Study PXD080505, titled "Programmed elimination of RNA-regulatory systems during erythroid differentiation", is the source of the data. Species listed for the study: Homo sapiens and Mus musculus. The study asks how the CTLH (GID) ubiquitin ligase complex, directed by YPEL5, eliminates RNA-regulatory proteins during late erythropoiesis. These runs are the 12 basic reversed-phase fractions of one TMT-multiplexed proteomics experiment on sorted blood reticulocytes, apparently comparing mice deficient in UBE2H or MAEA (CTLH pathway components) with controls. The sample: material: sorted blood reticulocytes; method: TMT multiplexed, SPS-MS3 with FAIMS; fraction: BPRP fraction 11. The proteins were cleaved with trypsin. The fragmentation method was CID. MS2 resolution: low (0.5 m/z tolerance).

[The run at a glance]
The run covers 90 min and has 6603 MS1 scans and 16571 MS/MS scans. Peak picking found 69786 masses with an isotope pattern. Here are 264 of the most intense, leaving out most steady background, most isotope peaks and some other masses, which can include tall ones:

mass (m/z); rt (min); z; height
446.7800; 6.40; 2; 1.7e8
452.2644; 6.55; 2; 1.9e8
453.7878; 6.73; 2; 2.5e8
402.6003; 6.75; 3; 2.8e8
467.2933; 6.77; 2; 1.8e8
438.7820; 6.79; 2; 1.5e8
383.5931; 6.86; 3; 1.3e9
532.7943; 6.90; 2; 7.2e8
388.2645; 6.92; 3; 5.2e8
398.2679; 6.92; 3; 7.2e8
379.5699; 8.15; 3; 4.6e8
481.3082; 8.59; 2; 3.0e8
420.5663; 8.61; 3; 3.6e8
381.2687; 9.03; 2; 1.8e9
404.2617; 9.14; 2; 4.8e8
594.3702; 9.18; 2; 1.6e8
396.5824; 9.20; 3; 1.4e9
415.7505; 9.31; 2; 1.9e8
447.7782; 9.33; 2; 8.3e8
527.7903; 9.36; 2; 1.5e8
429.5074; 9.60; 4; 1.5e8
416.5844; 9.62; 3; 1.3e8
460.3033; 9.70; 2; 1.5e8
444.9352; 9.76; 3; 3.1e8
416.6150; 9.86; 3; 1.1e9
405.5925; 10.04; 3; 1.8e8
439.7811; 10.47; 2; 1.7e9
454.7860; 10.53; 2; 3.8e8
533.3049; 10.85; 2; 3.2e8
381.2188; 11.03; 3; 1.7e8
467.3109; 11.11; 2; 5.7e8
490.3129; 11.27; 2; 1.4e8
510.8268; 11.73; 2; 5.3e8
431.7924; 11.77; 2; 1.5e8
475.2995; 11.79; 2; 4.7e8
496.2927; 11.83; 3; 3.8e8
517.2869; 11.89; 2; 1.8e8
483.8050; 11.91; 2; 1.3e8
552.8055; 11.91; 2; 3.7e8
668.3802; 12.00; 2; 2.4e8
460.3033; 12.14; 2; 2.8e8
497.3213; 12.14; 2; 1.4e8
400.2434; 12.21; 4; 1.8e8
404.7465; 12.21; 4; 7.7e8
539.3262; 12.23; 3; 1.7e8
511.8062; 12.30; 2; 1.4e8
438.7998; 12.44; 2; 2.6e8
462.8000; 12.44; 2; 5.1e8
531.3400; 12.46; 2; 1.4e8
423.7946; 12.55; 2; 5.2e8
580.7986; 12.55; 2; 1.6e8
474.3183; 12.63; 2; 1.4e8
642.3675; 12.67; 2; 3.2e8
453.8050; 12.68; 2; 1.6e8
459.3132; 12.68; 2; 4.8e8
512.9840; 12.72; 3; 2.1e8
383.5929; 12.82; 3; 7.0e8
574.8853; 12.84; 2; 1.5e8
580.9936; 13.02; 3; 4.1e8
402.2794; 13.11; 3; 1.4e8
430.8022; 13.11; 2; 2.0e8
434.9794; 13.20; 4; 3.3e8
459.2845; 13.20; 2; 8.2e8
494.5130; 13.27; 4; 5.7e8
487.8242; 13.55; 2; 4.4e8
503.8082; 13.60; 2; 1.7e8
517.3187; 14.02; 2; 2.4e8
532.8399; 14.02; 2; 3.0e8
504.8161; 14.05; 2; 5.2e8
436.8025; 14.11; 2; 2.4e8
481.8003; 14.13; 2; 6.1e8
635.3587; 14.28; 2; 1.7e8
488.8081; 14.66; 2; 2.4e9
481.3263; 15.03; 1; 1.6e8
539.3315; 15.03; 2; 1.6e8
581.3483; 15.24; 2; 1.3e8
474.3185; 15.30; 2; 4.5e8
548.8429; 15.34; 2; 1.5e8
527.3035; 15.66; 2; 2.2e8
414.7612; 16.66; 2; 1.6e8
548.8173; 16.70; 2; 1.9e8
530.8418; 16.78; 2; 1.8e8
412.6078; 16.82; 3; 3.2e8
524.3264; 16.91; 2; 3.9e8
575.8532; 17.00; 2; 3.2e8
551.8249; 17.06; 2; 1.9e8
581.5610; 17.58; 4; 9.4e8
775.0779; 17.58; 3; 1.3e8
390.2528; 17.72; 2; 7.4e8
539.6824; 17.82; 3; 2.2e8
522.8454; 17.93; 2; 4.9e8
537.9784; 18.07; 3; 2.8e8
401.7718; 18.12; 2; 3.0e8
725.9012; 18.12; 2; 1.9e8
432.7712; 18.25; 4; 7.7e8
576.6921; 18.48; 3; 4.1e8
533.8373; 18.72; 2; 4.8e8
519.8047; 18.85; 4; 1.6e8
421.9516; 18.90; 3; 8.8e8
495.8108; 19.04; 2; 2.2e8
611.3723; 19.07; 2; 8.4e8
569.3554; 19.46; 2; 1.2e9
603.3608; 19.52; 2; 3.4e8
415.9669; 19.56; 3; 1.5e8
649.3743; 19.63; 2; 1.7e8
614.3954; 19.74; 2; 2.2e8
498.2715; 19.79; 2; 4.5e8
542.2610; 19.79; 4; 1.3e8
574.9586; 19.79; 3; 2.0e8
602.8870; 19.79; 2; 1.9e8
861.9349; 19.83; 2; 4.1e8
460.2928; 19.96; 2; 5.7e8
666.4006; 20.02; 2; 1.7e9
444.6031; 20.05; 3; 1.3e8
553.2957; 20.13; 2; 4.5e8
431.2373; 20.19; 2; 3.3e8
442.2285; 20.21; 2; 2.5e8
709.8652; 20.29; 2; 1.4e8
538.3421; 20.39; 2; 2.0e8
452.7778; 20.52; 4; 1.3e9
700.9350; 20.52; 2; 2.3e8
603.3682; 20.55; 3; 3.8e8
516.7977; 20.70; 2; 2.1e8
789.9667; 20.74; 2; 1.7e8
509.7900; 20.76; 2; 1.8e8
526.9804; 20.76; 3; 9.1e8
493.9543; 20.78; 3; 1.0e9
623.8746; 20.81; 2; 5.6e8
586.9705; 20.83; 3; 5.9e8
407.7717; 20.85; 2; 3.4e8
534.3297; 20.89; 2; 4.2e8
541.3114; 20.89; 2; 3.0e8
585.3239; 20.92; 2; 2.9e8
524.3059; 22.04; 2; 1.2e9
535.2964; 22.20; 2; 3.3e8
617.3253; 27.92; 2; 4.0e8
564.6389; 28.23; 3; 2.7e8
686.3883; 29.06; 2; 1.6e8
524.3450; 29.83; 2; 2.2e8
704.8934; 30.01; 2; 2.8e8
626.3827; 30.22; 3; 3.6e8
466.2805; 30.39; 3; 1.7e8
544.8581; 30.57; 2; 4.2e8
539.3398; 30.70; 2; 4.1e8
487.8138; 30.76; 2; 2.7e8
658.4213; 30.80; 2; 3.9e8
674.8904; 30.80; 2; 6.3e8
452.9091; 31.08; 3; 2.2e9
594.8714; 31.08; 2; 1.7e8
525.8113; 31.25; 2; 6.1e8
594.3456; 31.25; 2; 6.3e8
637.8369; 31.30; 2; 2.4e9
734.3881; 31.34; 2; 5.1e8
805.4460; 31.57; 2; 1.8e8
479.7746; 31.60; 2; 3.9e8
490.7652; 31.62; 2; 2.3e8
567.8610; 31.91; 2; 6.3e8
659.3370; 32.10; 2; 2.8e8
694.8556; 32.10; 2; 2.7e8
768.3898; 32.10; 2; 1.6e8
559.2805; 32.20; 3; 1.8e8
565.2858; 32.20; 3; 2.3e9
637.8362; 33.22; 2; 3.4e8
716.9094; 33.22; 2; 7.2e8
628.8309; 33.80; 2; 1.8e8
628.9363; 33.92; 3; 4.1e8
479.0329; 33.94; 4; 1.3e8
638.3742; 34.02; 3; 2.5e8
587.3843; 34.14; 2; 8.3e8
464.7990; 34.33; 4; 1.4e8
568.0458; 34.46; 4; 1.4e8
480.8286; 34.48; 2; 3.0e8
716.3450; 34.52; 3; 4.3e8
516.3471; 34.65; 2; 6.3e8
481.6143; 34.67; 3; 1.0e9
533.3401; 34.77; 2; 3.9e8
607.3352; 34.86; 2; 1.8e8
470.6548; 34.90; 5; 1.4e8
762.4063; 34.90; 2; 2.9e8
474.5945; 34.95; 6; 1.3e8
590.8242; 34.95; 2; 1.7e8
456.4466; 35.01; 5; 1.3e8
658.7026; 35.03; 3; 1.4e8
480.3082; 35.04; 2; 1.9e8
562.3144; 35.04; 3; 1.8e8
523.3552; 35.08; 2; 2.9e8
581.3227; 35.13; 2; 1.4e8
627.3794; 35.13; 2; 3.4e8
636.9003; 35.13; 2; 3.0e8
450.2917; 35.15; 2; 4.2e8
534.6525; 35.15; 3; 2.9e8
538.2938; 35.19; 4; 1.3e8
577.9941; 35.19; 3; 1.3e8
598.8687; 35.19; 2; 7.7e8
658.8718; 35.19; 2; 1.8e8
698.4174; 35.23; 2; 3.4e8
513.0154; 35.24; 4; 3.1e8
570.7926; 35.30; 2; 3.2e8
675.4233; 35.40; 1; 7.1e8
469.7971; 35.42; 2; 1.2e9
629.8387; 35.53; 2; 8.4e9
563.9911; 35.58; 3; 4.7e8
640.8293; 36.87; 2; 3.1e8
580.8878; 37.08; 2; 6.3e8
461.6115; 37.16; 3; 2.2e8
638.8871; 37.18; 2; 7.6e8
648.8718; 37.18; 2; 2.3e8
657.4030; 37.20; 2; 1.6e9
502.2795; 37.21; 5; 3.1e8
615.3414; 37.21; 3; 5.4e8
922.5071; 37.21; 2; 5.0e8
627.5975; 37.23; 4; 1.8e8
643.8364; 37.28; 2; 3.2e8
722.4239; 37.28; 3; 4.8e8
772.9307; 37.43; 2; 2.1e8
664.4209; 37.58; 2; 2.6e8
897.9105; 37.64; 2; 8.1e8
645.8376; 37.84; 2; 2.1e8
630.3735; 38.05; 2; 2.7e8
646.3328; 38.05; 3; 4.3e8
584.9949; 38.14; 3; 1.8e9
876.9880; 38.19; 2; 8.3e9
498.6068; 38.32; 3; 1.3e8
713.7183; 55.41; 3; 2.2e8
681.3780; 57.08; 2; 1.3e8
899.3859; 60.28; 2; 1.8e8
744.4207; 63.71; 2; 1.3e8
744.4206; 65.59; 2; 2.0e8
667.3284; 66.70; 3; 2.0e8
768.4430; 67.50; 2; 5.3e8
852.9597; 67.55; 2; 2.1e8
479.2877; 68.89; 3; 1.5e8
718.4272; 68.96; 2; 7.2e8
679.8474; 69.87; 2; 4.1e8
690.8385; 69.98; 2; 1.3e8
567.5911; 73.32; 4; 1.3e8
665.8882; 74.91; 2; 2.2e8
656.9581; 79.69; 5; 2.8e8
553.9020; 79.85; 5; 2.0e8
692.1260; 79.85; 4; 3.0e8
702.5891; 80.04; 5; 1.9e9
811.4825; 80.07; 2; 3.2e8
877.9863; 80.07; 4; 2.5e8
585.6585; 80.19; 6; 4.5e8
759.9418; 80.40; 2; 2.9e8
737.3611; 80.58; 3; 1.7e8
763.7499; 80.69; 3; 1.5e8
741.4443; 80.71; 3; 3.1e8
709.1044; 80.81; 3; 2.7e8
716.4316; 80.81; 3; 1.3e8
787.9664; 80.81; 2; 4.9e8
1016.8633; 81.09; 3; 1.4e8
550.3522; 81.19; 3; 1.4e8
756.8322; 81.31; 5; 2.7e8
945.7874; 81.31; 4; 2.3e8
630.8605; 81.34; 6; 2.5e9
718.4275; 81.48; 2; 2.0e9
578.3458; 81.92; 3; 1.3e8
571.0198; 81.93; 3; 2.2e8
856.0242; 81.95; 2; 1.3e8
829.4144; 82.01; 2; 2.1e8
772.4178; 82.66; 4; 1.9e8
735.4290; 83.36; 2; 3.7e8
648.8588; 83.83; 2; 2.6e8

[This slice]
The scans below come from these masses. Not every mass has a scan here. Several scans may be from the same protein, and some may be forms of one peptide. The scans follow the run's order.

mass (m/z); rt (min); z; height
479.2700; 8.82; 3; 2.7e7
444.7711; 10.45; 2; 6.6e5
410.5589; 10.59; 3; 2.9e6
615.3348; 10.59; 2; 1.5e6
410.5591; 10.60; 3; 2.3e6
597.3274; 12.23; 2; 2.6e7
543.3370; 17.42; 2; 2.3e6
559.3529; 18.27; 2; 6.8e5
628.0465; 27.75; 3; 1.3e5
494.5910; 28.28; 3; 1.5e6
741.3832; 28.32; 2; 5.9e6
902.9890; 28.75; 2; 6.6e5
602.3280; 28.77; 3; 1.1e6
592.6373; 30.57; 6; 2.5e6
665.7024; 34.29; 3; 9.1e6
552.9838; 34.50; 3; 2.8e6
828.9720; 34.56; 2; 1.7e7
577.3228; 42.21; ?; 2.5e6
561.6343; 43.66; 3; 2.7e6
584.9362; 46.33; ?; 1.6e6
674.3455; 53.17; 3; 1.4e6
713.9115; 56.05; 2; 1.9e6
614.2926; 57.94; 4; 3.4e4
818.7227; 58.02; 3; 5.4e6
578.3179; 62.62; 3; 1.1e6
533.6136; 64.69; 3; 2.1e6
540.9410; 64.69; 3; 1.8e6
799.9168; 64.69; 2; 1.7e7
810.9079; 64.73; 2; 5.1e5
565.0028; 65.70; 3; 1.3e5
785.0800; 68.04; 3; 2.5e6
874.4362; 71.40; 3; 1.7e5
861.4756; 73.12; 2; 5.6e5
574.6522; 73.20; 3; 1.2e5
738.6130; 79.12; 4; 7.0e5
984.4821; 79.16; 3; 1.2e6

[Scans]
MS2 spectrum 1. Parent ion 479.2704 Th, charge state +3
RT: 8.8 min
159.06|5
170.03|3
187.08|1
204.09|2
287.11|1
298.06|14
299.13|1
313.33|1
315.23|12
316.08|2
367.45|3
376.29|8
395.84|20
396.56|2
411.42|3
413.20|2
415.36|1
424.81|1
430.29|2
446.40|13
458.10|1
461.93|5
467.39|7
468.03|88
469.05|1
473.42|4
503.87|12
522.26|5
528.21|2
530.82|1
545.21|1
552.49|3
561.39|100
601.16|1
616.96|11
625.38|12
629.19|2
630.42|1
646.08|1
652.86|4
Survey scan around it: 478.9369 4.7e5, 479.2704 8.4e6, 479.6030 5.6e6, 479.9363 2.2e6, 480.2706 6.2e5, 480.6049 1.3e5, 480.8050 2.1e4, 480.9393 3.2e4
Top candidate: WQDDTGK(+229.16)K(+229.16)
Posterior probability: 99%
From: Large ribosomal subunit protein uL3 (Rpl3, P27659)
Identified fragments: 376.29 -> y1+; 367.45 -> y2++; 395.84 -> y3++; 446.40 -> y4++; 503.87 -> y5++; 561.39 -> y6++; 625.38 -> y7++; 315.23 -> b2+; 430.29 -> b3+; 552.49 -> y6-H2O++; 413.20 -> b3-NH3+; 298.06 -> y4+++ or b2-NH3+; 473.42 -> prec-H2O+++

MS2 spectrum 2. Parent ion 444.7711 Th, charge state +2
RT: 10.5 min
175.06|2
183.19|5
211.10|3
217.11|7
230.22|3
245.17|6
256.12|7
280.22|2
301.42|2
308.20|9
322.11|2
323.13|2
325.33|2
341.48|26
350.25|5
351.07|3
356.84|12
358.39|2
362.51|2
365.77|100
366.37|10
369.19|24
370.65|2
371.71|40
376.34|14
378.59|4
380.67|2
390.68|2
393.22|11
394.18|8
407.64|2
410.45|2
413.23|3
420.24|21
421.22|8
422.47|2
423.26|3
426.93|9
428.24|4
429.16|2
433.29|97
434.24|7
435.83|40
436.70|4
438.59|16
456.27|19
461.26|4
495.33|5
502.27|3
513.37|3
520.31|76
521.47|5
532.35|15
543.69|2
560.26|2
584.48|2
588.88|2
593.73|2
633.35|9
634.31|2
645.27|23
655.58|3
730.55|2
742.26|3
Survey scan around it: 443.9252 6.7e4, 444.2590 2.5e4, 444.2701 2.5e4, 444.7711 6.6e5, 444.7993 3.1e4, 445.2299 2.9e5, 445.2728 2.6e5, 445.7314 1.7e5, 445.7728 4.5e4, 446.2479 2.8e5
Top candidate: TGPLSGK(+229.16)
Posterior probability: 99%
From: Probable ATP-dependent RNA helicase DDX5 (Ddx5, Q61656)
Identified fragments: 376.34 -> y1+; 433.29 -> y2+; 520.31 -> y3+; 633.35 -> y4+; 730.55 -> y5+; 365.77 -> y5++; 256.12 -> b3+; 369.19 -> b4+; 456.27 -> b5+; 513.37 -> b6+; 502.27 -> y3-H2O+; 308.20 -> y4-H2O++; 356.84 -> y5-H2O++; 495.33 -> b6-H2O+; 428.24 -> a5+; 435.83 -> prec-H2O++; 434.24 -> y2+ 13C; 521.47 -> y3+ 13C; 634.31 -> y4+ 13C

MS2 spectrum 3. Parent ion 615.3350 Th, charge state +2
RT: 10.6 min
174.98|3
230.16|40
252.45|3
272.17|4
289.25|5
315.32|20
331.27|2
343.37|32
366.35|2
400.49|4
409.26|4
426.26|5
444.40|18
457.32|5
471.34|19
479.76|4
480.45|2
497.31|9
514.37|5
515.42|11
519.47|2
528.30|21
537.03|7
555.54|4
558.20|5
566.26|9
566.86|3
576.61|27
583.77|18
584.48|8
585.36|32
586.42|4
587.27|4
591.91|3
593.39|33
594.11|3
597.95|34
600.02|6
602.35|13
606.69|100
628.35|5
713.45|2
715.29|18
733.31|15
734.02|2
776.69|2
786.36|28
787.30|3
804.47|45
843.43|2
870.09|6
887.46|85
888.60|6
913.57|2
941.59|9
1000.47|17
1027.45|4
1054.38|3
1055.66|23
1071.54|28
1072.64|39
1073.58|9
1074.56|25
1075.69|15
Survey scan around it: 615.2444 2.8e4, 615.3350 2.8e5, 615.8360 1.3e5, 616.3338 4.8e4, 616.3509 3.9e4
Top candidate: (+229.16)-ITASMAHNR
Posterior probability: 99%
From: Band 3 anion transport protein (Slc4a1, P04919)
Identified fragments: 174.98 -> y1+; 289.25 -> y2+; 628.35 -> y5+; 715.29 -> y6+; 786.36 -> y7+; 887.46 -> y8+; 343.37 -> b1+; 444.40 -> b2+; 515.42 -> b3+; 602.35 -> b4+; 733.31 -> b5+; 804.47 -> b6+; 941.59 -> b7+; 471.34 -> b7++; 1055.66 -> b8+; 528.30 -> b8++; 272.17 -> y2-NH3+; 409.26 -> y3-NH3+; 584.48 -> b4-H2O+; 315.32 -> a1+; 913.57 -> a7+; 497.31 -> y4+ or b3-H2O+; 606.69 -> prec-H2O++; 787.30 -> y7+ 13C; 888.60 -> y8+ 13C

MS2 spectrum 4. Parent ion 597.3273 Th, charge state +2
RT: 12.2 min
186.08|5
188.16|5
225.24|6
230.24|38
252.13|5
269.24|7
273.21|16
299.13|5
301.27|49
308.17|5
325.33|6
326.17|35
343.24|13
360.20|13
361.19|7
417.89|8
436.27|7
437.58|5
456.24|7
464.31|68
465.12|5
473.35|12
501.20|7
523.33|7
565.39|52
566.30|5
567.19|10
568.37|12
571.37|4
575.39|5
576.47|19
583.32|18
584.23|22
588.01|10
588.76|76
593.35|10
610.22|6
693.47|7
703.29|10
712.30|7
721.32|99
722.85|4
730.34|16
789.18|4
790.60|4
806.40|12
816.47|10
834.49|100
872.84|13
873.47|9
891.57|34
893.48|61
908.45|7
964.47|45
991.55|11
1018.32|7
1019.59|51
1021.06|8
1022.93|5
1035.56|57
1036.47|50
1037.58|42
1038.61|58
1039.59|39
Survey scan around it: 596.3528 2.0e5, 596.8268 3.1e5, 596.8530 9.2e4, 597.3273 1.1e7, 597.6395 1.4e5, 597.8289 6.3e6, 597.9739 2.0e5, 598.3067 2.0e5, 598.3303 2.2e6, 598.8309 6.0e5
Top candidate: (+229.16)-AYEQLGQR
Posterior probability: 99%
From: Sodium-coupled neutral amino acid transporter 5 (Slc38a5, Q3U1J0)
Identified fragments: 360.20 -> y3+; 473.35 -> y4+; 730.34 -> y6+; 893.48 -> y7+; 301.27 -> b1+; 464.31 -> b2+; 593.35 -> b3+; 721.32 -> b4+; 834.49 -> b5+; 891.57 -> b6+; 1019.59 -> b7+; 343.24 -> y3-NH3+; 456.24 -> y4-NH3+; 583.32 -> y5-H2O+; 575.39 -> b3-H2O+; 816.47 -> b5-H2O+; 873.47 -> b6-H2O+; 273.21 -> a1+; 436.27 -> a2+; 565.39 -> a3+; 693.47 -> a4+; 991.55 -> a7+; 465.12 -> b2+ 13C

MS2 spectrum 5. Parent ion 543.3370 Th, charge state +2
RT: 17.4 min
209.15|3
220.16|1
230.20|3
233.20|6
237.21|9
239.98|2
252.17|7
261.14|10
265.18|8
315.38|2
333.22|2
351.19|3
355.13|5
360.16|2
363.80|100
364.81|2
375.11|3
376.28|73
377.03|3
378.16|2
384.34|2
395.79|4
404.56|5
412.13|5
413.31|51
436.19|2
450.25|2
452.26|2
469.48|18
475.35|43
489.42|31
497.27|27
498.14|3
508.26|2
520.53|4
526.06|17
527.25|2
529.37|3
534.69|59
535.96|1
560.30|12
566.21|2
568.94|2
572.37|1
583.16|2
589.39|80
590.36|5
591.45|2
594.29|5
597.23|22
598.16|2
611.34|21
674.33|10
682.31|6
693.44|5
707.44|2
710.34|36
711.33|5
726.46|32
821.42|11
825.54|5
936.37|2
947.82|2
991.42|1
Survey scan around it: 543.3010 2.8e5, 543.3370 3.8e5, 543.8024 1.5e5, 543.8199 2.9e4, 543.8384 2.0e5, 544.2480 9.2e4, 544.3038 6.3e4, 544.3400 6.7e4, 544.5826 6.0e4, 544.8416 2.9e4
Top candidate: FLVHNVK(+229.16)
Posterior probability: 99%
From: Large ribosomal subunit protein eL32 (Rpl32, P62911)
Identified fragments: 376.28 -> y1+; 475.35 -> y2+; 589.39 -> y3+; 726.46 -> y4+; 363.80 -> y4++; 825.54 -> y5+; 413.31 -> y5++; 261.14 -> b2+; 360.16 -> b3+; 497.27 -> b4+; 611.34 -> b5+; 710.34 -> b6+; 594.29 -> b5-NH3+; 693.44 -> b6-NH3+; 233.20 -> a2+; 534.69 -> prec-H2O++; 498.14 -> b4+ 13C; 590.36 -> y3+ 13C; 711.33 -> b6+ 13C

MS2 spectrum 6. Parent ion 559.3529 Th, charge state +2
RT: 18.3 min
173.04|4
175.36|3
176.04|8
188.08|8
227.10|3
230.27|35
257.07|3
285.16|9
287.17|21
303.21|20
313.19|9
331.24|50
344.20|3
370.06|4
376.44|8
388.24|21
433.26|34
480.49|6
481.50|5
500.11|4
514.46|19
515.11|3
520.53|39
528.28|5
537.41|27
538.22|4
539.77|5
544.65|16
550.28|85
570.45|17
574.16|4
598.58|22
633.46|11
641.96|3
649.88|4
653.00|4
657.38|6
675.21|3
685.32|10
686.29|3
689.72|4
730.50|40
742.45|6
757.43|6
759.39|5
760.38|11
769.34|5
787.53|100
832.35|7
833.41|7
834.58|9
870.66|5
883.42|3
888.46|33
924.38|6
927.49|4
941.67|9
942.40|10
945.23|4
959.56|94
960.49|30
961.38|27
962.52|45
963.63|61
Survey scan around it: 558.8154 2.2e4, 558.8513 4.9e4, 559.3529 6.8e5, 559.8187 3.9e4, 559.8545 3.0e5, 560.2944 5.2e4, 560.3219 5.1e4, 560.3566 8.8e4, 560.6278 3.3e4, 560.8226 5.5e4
Compared with scan 2, the neutral mass is about 229.16 Da heavier. Shared peaks include scan 2's y1+, y2+, y3+, y4+ and y5+. Moved by the same mass: that scan's b5+ to 685.32, b6+ to 742.45.
Top candidate: (+229.16)-TGPLSGK(+229.16)
Posterior probability: 99%
From: Probable ATP-dependent RNA helicase DDX5 (Ddx5, Q61656)
Identified fragments: 376.44 -> y1+; 433.26 -> y2+; 520.53 -> y3+; 633.46 -> y4+; 730.50 -> y5+; 787.53 -> y6+; 331.24 -> b1+; 388.24 -> b2+; 685.32 -> b5+; 742.45 -> b6+; 303.21 -> a1+; 570.45 -> a4+; 550.28 -> prec-H2O++; 686.29 -> b5+ 13C

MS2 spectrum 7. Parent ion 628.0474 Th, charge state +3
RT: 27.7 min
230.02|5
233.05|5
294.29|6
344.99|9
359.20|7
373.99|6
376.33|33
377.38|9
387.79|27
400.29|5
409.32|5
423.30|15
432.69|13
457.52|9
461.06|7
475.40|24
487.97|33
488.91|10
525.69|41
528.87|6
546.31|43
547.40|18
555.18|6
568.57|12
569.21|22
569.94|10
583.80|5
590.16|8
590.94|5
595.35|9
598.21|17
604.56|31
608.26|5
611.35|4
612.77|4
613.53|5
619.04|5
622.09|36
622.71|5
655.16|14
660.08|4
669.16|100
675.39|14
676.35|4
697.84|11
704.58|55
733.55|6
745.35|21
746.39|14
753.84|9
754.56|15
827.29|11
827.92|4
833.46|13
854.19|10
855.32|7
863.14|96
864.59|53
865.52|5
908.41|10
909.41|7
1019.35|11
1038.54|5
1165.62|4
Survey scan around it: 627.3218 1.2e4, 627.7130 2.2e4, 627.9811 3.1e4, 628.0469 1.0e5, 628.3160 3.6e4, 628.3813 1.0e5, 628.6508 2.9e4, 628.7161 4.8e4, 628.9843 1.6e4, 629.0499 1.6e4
Top candidate: (+229.16)-EK(+229.16)M(+15.99)VGTTSVVK(+229.16)
Posterior probability: 65%
From: Transcriptional regulator QRICH1 (Qrich1, Q3UA37), if the peptide is right
Identified fragments: 376.33 -> y1+; 475.40 -> y2+; 583.80 -> y9++; 611.35 -> b7++; 655.16 -> b8++; 704.58 -> b9++; 423.30 -> y6-H2O++ or b3-H2O++; 432.69 -> y6++ or b3++; 863.14 -> b3+ or y6+; 1019.35 -> y8+ or b5+; 622.09 -> prec-H2O+++; 377.38 -> y1+ 13C

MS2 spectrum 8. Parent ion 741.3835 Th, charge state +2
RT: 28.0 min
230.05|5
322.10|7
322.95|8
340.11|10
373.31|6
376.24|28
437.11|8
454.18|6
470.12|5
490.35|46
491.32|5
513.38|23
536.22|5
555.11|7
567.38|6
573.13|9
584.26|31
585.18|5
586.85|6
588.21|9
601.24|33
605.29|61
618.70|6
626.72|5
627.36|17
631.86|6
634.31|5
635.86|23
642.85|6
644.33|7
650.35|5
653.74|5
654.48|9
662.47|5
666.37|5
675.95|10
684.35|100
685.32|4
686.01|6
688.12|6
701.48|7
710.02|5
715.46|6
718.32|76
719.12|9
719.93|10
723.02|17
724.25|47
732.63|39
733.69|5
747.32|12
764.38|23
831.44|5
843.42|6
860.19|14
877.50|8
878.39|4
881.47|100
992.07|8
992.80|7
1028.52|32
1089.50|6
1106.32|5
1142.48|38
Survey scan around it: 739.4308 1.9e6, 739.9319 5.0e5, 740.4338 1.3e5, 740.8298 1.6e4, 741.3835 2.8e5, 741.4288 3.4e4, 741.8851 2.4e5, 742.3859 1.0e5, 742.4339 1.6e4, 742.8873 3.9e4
Top candidate: NPQNFYLDNK(+229.16)
Posterior probability: 99%
From: Amyloid beta A4 precursor protein-binding family B member 1-interacting protein (Apbb1ip, Q8R5A3)
Identified fragments: 376.24 -> y1+; 490.35 -> y2+; 605.29 -> y3+; 718.32 -> y4+; 881.47 -> y5+; 1028.52 -> y6+; 1142.48 -> y7+; 635.86 -> y8++; 684.35 -> y9++; 340.11 -> b3+; 454.18 -> b4+; 601.24 -> b5+; 764.38 -> b6+; 877.50 -> b7+; 1106.32 -> b9+; 588.21 -> y3-NH3+; 322.10 -> b3-H2O+; 437.11 -> b4-NH3+; 584.26 -> b5-NH3+; 747.32 -> b6-NH3+; 1089.50 -> b9-NH3+; 732.63 -> prec-H2O++; 491.32 -> y2+ 13C; 585.18 -> b5-NH3+ 13C; 719.12 -> y4+ 13C; 878.39 -> b7+ 13C

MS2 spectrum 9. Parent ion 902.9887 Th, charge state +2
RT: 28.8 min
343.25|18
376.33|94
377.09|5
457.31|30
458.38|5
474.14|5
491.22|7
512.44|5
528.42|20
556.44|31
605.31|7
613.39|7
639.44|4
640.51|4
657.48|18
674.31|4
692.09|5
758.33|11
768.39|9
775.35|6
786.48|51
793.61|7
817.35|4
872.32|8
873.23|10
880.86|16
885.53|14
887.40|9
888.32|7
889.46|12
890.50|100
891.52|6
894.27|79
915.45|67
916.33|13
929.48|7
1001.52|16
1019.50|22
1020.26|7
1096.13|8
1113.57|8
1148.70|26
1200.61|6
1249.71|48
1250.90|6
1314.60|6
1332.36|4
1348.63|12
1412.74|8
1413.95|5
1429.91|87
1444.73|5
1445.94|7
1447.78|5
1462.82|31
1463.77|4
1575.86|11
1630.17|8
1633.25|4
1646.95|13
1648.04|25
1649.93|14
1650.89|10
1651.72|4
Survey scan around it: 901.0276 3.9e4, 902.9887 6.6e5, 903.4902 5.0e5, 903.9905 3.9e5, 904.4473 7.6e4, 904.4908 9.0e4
Top candidate: (+229.16)-LNVTEEPTSNDK(+229.16)
Posterior probability: 99%
From: Ornithine decarboxylase antizyme 1 (Oaz1, P54369)
Identified fragments: 376.33 -> y1+; 491.22 -> y2+; 605.31 -> y3+; 793.61 -> y5+; 890.50 -> y6+; 1019.50 -> y7+; 1148.70 -> y8+; 1249.71 -> y9+; 1348.63 -> y10+; 1462.82 -> y11+; 343.25 -> b1+; 457.31 -> b2+; 556.44 -> b3+; 657.48 -> b4+; 786.48 -> b5+; 915.45 -> b6+; 1113.57 -> b8+; 1200.61 -> b9+; 1314.60 -> b10+; 1429.91 -> b11+; 674.31 -> y4-H2O+; 775.35 -> y5-H2O+; 1001.52 -> y7-H2O+; 1444.73 -> y11-H2O+; 639.44 -> b4-H2O+; 640.51 -> b4-NH3+; 768.39 -> b5-H2O+; 1412.74 -> b11-NH3+; 528.42 -> a3+; 758.33 -> a5+; 894.27 -> prec-H2O++; 458.38 -> b2+ 13C; 891.52 -> y6+ 13C; 916.33 -> b6+ 13C; 1250.90 -> y9+ 13C; 1463.77 -> y11+ 13C

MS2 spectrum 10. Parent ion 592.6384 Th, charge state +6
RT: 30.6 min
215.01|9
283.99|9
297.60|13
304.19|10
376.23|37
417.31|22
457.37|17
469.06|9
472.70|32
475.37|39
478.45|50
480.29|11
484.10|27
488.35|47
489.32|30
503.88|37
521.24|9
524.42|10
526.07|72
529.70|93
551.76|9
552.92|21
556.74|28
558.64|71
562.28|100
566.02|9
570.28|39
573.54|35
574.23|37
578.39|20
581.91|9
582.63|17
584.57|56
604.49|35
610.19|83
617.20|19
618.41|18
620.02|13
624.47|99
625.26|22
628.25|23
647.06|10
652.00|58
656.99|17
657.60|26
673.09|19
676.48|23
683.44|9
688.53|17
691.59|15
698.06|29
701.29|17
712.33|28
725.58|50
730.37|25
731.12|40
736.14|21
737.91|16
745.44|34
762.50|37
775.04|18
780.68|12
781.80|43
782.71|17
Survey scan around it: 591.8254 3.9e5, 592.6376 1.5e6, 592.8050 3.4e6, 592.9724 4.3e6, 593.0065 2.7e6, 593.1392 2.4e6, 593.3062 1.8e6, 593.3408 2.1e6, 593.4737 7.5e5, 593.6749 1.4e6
Top candidate: no peptide assigned

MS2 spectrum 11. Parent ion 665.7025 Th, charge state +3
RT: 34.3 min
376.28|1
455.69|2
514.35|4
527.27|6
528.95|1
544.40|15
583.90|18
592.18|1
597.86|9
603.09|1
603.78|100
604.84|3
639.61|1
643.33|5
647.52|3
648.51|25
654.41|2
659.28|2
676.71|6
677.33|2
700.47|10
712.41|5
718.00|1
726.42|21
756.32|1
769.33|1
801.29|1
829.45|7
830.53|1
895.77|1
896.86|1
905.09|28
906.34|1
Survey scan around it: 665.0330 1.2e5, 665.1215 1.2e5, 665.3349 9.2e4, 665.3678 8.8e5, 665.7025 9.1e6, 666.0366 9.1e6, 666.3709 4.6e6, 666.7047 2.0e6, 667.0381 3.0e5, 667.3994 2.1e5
Top candidate: (+229.16)-SHAEDLGNLEGVK(+229.16)PA
Posterior probability: 99%
From: Band 3 anion transport protein (Slc4a1, P04919)
Identified fragments: 544.40 -> y3+; 643.33 -> y4+; 700.47 -> y5+; 829.45 -> y6+; 654.41 -> b4+; 583.90 -> b9++; 648.51 -> b10++; 676.71 -> b11++; 726.42 -> b12++; 905.09 -> b13++; 603.78 -> b13+++; 597.86 -> b13-H2O+++; 830.53 -> y6+ 13C

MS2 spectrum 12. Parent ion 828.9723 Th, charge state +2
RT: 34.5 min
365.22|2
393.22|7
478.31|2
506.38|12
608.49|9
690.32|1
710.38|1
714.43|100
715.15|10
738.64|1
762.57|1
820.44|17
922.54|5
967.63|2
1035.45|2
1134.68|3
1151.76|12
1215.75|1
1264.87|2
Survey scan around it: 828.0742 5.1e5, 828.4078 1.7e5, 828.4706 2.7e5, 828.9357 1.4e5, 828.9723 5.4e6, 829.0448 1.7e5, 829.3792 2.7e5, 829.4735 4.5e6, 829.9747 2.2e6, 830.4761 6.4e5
Top candidate: (+229.16)-YLPSPAK(+229.16)PDPN
Posterior probability: 99%
From: Band 3 anion transport protein (Slc4a1, P04919)
Identified fragments: 1151.76 -> y9+; 393.22 -> b1+; 506.38 -> b2+; 1215.75 -> b7+; 608.49 -> b7++; 714.43 -> b9++; 1134.68 -> y9-NH3+; 365.22 -> a1+

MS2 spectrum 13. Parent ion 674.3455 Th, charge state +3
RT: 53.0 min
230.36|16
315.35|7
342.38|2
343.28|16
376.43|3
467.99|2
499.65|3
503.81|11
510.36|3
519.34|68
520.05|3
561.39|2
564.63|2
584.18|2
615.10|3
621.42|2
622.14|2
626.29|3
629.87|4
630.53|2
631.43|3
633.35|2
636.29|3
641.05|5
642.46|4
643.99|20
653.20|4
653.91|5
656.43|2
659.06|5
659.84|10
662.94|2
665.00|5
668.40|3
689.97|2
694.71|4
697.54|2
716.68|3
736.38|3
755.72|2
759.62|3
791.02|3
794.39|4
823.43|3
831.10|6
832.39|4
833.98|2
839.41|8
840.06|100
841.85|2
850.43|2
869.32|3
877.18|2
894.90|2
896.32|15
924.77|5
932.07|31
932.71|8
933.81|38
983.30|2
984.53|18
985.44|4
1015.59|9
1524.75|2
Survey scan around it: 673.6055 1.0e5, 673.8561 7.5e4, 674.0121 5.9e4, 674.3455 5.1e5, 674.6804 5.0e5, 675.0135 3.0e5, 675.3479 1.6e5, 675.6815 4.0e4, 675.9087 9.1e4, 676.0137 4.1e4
Top candidate: no peptide assigned

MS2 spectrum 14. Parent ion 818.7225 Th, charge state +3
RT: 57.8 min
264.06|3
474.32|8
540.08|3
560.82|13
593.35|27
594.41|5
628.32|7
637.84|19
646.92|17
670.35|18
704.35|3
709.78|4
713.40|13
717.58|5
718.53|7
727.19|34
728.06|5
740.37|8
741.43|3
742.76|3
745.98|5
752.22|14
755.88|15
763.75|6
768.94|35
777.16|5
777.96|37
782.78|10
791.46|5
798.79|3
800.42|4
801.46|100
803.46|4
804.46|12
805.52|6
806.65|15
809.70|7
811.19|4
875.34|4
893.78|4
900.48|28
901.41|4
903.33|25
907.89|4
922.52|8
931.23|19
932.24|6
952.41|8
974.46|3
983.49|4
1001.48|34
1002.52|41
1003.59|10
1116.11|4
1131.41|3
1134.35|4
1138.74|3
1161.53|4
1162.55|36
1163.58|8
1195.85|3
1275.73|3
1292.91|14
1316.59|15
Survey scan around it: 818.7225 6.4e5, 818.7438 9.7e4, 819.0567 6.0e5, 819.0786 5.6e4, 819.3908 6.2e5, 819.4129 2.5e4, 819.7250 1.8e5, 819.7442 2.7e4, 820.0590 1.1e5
Top candidate: (+229.16)-TFDFYVC(+57.02)PGHTVPTGC(+57.02)GGPR
Posterior probability: 99%
From: MLV-related proviral Env polyprotein (P10404)
Identified fragments: 704.35 -> y7+; 801.46 -> y8+; 900.48 -> y9+; 1001.48 -> y10+; 646.92 -> y13++; 931.23 -> y17++; 593.35 -> b3+; 740.37 -> b4+; 903.33 -> b5+; 1002.52 -> b6+; 1162.55 -> b7+; 1316.59 -> b9+; 777.96 -> b11++; 983.49 -> y10-H2O+; 560.82 -> y11-H2O++; 637.84 -> y13-H2O++; 768.94 -> b11-H2O++; 727.19 -> y14++ or b10++; 594.41 -> b3+ 13C; 741.43 -> b4+ 13C; 901.41 -> y9+ 13C; 1003.59 -> b6+ 13C; 1163.58 -> b7+ 13C

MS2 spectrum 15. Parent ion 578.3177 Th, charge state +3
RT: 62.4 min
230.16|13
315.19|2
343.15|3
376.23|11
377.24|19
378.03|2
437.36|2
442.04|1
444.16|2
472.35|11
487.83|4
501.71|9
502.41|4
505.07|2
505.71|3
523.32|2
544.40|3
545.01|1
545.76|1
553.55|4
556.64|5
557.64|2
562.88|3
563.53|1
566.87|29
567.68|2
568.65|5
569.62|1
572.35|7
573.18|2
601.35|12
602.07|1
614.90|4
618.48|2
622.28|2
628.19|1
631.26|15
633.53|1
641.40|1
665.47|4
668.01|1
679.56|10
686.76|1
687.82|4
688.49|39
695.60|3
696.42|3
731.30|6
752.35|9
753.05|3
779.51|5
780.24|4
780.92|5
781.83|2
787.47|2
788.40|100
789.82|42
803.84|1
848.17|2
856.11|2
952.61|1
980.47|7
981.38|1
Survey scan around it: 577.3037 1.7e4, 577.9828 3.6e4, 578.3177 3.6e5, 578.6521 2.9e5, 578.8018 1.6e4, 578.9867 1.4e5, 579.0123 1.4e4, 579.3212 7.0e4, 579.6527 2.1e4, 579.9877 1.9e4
Top candidate: no confident match

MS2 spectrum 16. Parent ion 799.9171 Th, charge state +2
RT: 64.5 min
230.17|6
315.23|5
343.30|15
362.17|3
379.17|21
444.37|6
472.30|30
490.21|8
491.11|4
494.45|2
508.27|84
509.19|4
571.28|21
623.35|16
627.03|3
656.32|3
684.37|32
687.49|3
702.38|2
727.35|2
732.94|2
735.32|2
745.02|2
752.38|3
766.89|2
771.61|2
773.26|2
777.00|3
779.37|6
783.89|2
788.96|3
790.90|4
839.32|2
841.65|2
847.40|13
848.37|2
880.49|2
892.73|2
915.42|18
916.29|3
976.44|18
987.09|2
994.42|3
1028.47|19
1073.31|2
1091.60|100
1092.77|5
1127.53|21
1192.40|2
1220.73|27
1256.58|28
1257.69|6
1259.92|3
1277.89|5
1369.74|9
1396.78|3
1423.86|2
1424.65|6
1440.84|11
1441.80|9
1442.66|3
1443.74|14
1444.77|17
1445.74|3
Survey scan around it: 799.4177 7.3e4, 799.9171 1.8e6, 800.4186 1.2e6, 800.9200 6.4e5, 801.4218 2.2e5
Top candidate: (+229.16)-IEVLYEDEGFR
Posterior probability: 99%
From: 26S proteasome non-ATPase regulatory subunit 1 (Psmd1, Q3TXS7)
Identified fragments: 379.17 -> y3+; 508.27 -> y4+; 623.35 -> y5+; 752.38 -> y6+; 915.42 -> y7+; 1028.47 -> y8+; 1127.53 -> y9+; 1256.58 -> y10+; 343.30 -> b1+; 472.30 -> b2+; 571.28 -> b3+; 684.37 -> b4+; 847.40 -> b5+; 976.44 -> b6+; 1091.60 -> b7+; 1220.73 -> b8+; 1424.65 -> b10+; 362.17 -> y3-NH3+; 490.21 -> y4-H2O+; 735.32 -> y6-NH3+; 315.23 -> a1+; 444.37 -> a2+; 1396.78 -> a10+; 790.90 -> prec-H2O++; 509.19 -> y4+ 13C; 848.37 -> b5+ 13C; 916.29 -> y7+ 13C; 1092.77 -> b7+ 13C; 1257.69 -> y10+ 13C

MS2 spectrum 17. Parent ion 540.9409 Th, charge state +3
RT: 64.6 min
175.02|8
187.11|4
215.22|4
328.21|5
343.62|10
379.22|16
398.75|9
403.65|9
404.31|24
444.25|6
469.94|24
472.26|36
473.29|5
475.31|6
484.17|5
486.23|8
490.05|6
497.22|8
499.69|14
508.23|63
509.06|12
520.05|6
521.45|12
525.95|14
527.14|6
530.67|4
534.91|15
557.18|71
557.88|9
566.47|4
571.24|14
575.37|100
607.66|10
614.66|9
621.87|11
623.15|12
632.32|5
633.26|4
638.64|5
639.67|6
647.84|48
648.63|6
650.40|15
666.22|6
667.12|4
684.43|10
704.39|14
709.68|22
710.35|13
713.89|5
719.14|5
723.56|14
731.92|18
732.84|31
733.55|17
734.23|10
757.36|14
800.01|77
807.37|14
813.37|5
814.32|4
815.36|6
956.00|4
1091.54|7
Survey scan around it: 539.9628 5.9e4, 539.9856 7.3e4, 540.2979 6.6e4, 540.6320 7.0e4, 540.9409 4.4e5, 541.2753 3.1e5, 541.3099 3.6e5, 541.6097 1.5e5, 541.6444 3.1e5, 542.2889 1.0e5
Compared with scan 16, this peptide measures about 21.98 Da heavier. Recurring here: scan 16's b2+, b3+, b4+, y3+, y4+ and y5+.
Top candidate: (+229.16)-IEVLYEDEGFR and a sodium ion in place of a proton (+21.982 Da), position not fixed by the fragments
Posterior probability: 90%
From: 26S proteasome non-ATPase regulatory subunit 1 (Psmd1, Q3TXS7)
Identified fragments: 175.02 -> y1+; 379.22 -> y3+; 508.23 -> y4+; 623.15 -> y5+; 525.95 -> y8++; 575.37 -> y9++; 639.67 -> y10++; 472.26 -> b2+; 571.24 -> b3+; 684.43 -> b4+; 499.69 -> b6++; 557.18 -> b7++; 621.87 -> b8++; 650.40 -> b9++; 444.25 -> a2+; 534.91 -> prec-H2O+++; 473.29 -> b2+ 13C; 509.06 -> y4+ 13C

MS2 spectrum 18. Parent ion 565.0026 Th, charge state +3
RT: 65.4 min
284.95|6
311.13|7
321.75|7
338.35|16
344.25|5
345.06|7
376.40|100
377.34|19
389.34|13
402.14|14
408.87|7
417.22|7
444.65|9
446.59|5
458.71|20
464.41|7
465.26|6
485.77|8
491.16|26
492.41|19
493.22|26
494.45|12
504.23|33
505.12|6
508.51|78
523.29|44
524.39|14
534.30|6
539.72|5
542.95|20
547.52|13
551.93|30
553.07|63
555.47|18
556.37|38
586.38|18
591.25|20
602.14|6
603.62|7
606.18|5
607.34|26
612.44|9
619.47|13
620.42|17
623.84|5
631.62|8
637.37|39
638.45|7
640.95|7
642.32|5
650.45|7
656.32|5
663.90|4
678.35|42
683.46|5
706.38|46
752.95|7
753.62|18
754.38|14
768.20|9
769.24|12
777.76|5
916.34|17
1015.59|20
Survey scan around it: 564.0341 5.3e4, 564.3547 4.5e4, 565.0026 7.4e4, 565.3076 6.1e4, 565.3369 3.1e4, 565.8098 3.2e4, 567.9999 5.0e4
Top candidate: (+229.16)-EFTVPIVSSQK(+229.16)
Posterior probability: 99%
From: Hemogen (Hemgn, Q9ERZ0)
Identified fragments: 376.40 -> y1+; 504.23 -> y2+; 591.25 -> y3+; 678.35 -> y4+; 389.34 -> y5++; 607.34 -> b3+; 706.38 -> b4+; 402.14 -> b5++; 916.34 -> b6+; 458.71 -> b6++; 1015.59 -> b7+; 508.51 -> b7++; 551.93 -> b8++; 542.95 -> b8-H2O++; 650.45 -> b10-H2O++; 377.34 -> y1+ 13C; 505.12 -> y2+ 13C

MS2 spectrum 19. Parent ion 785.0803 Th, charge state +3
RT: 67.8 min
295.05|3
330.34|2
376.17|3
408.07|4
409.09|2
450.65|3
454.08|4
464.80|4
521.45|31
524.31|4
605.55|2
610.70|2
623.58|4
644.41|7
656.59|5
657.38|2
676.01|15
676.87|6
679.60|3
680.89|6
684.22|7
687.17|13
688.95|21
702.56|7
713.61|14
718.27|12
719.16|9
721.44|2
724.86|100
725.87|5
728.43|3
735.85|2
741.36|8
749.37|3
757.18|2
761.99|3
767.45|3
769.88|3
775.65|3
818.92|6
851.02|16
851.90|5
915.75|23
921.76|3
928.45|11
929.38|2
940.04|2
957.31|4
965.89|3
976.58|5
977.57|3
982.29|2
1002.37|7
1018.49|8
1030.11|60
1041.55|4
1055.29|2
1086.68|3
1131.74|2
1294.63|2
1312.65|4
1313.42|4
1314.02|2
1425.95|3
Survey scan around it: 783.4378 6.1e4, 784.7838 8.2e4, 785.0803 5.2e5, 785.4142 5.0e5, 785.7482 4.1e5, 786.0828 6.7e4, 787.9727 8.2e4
Top candidate: (+229.16)-SGGASEPLLPHQPSLETQLY
Posterior probability: 99%
From: Band 3 anion transport protein (Slc4a1, P04919)
Identified fragments: 524.31 -> y4+; 1312.65 -> y11+; 713.61 -> y12++; 769.88 -> y13++; 718.27 -> b6+; 928.45 -> b8+; 1041.55 -> b9+; 521.45 -> b9++; 702.56 -> b12++; 851.02 -> b15++; 915.75 -> b16++; 1030.11 -> b18++; 1086.68 -> b19++; 749.37 -> y6-NH3+; 929.38 -> b8+ 13C

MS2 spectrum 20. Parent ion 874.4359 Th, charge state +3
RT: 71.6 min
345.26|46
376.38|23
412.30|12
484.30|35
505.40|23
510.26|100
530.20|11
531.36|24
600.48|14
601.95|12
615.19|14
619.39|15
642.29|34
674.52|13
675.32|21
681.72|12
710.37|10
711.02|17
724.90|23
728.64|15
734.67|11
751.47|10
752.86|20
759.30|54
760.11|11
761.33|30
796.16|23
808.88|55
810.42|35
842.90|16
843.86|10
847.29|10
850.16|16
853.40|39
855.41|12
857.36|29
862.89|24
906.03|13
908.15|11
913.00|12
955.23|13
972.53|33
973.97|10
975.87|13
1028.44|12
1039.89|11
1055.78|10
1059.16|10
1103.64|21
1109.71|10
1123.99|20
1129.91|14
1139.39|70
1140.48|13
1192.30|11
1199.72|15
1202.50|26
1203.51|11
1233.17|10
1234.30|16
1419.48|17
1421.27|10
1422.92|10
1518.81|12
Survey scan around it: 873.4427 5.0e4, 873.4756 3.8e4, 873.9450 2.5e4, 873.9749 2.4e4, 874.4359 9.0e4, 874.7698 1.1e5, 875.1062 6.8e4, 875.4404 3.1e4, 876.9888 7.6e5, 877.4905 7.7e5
Top candidate: (+229.16)-N(+0.98)AQAIEDMVGYAQETQHEK(+229.16)
Posterior probability: 90%
Lower-ranked matches: (+229.16)-NAQ(+0.98)AIEDMVGYAQETQHEK(+229.16) (confidence 5%)
Positional isomers that this scan does not fully resolve.
From: 26S proteasome non-ATPase regulatory subunit 1 (Psmd1, Q3TXS7)
Identified fragments (top candidate): 376.38 -> y1+; 505.40 -> y2+; 642.29 -> y3+; 1199.72 -> y8+; 600.48 -> y8++; 1518.81 -> y11+; 1039.89 -> y16++; 1139.39 -> y18++; 345.26 -> b1+; 615.19 -> b4+; 728.64 -> b5+; 857.36 -> b6+; 972.53 -> b7+; 1202.50 -> b9+; 601.95 -> b9++; 1059.16 -> b17++; 1123.99 -> b18++; 710.37 -> y10++ or b5-H2O+; 1103.64 -> b8+ or y17++; 1203.51 -> b9+ 13C

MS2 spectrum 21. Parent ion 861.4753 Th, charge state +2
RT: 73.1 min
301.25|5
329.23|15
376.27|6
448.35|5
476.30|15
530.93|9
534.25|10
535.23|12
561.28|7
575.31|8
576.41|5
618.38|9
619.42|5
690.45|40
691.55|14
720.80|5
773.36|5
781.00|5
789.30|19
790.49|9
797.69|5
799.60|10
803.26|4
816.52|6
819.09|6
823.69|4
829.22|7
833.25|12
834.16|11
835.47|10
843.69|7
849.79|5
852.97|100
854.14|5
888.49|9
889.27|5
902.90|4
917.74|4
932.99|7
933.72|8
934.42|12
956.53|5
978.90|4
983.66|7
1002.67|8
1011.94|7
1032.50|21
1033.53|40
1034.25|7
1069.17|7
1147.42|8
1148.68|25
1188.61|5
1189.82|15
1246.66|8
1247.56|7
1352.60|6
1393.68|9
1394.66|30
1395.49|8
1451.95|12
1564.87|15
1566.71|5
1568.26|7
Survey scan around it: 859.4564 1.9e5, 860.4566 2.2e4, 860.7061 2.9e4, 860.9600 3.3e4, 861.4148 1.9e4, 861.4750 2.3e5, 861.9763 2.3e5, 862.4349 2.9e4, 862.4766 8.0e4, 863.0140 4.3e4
Top candidate: (+229.16)-VFVDVVNGEYVPR
Posterior probability: 99%
From: Unconventional prefoldin RPB5 interactor (Uri1, Q3TLD5)
Identified fragments: 534.25 -> y4+; 1032.50 -> y9+; 1147.42 -> y10+; 1246.66 -> y11+; 1393.68 -> y12+; 329.23 -> b1+; 476.30 -> b2+; 575.31 -> b3+; 690.45 -> b4+; 789.30 -> b5+; 888.49 -> b6+; 1002.67 -> b7+; 1188.61 -> b9+; 301.25 -> a1+; 448.35 -> a2+; 691.55 -> b4+ 13C; 790.49 -> b5+ 13C; 1247.56 -> y11+ 13C

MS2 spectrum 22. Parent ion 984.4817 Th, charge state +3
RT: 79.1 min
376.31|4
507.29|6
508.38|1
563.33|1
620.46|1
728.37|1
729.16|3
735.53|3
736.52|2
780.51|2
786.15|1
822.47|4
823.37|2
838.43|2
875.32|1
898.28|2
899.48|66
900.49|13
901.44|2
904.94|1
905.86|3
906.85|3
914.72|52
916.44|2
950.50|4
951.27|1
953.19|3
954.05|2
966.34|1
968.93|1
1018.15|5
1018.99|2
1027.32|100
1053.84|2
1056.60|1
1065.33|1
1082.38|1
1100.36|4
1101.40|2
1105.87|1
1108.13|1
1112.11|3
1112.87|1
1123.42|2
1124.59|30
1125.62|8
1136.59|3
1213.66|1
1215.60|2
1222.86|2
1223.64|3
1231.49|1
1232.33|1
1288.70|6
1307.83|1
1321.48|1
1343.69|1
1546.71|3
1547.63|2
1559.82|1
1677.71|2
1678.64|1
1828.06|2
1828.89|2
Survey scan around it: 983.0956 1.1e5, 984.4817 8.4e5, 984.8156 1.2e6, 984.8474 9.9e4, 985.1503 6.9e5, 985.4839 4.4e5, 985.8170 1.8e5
Top candidate: (+229.16)-QENQGLPGAPGNSEQDFMSDLMK(+229.16)
Posterior probability: 99%
From: Amyloid beta A4 precursor protein-binding family B member 1-interacting protein (Apbb1ip, Q8R5A3)
Identified fragments: 376.31 -> y1+; 507.29 -> y2+; 735.53 -> y4+; 822.47 -> y5+; 914.72 -> y14++; 1027.32 -> y17++; 1112.11 -> y19++; 899.48 -> b6+; 1124.59 -> b9+; 1018.15 -> y17-H2O++; 508.38 -> y2+ 13C; 736.52 -> y4+ 13C; 823.37 -> y5+ 13C; 900.49 -> b6+ 13C; 1125.62 -> b9+ 13C

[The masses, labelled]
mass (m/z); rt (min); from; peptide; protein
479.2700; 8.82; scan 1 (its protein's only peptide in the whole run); WQDDTGK(+229.16)K(+229.16); Rpl3 (rests on one peptide)
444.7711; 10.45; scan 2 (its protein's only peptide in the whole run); TGPLSGK(+229.16); Ddx5 (rests on one peptide)
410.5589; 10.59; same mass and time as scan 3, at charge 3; (+229.16)-ITASMAHNR; Slc4a1
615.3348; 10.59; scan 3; (+229.16)-ITASMAHNR; Slc4a1
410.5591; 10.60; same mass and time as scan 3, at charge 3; (+229.16)-ITASMAHNR; Slc4a1
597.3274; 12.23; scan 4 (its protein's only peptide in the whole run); (+229.16)-AYEQLGQR; Slc38a5 (rests on one peptide)
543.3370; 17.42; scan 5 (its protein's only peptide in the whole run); FLVHNVK(+229.16); Rpl32 (rests on one peptide)
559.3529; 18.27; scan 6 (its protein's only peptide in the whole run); (+229.16)-TGPLSGK(+229.16); Ddx5 (rests on one peptide)
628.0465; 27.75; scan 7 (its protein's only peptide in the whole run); (+229.16)-EK(+229.16)M(+15.99)VGTTSVVK(+229.16) (uncertain); Qrich1, if the peptide is right (rests on one peptide)
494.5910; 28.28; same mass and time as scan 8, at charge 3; NPQNFYLDNK(+229.16); Apbb1ip
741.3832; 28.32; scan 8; NPQNFYLDNK(+229.16); Apbb1ip
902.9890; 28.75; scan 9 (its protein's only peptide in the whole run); (+229.16)-LNVTEEPTSNDK(+229.16); Oaz1 (rests on one peptide)
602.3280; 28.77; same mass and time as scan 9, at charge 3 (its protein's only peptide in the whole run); (+229.16)-LNVTEEPTSNDK(+229.16); Oaz1 (rests on one peptide)
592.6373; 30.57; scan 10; unknown; -
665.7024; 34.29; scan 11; (+229.16)-SHAEDLGNLEGVK(+229.16)PA; Slc4a1
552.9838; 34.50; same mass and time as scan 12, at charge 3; (+229.16)-YLPSPAK(+229.16)PDPN; Slc4a1
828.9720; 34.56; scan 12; (+229.16)-YLPSPAK(+229.16)PDPN; Slc4a1
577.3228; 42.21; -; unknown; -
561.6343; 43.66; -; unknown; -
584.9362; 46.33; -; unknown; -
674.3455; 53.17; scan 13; unknown; -
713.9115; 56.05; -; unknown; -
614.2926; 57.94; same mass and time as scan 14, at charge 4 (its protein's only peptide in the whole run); (+229.16)-TFDFYVC(+57.02)PGHTVPTGC(+57.02)GGPR; MLV-related proviral Env polyprotein (P10404) (rests on one peptide)
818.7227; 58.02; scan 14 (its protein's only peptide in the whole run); (+229.16)-TFDFYVC(+57.02)PGHTVPTGC(+57.02)GGPR; MLV-related proviral Env polyprotein (P10404) (rests on one peptide)
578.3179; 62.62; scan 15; unknown; -
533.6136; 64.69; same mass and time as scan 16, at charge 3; (+229.16)-IEVLYEDEGFR; Psmd1
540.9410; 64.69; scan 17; (+229.16)-IEVLYEDEGFR plus a sodium ion in place of a proton (+21.982 Da), site not determined; Psmd1
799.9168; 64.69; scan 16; (+229.16)-IEVLYEDEGFR; Psmd1
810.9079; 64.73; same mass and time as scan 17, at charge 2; (+229.16)-IEVLYEDEGFR with a sodium ion in place of a proton (+21.982 Da); the site is not settled; Psmd1
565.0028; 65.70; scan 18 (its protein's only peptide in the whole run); (+229.16)-EFTVPIVSSQK(+229.16); Hemgn (rests on one peptide)
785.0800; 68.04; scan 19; (+229.16)-SGGASEPLLPHQPSLETQLY; Slc4a1
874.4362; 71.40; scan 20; (+229.16)-N(+0.98)AQAIEDMVGYAQETQHEK(+229.16) (site uncertain); Psmd1
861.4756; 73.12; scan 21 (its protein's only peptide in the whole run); (+229.16)-VFVDVVNGEYVPR; Uri1 (rests on one peptide)
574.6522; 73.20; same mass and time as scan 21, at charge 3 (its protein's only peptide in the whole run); (+229.16)-VFVDVVNGEYVPR; Uri1 (rests on one peptide)
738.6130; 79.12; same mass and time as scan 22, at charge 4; (+229.16)-QENQGLPGAPGNSEQDFMSDLMK(+229.16); Apbb1ip
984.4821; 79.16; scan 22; (+229.16)-QENQGLPGAPGNSEQDFMSDLMK(+229.16); Apbb1ip

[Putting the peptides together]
- Scans 3, 11, 12 and 19: 4 peptides of Band 3 anion transport protein (Slc4a1, P04919). These scans cover residues 176-190, 195-214, 309-317 and 360-370 of its 929 residues.
- Scans 8 and 22: 2 peptides of Amyloid beta A4 precursor protein-binding family B member 1-interacting protein (Apbb1ip, Q8R5A3). These scans cover residues 272-281 and 638-660 of its 670 residues.
- Scans 16, 17 and 20: 2 peptides of 26S proteasome non-ATPase regulatory subunit 1 (Psmd1, Q3TXS7). These scans cover residues 45-55 and 525-543 of its 953 residues.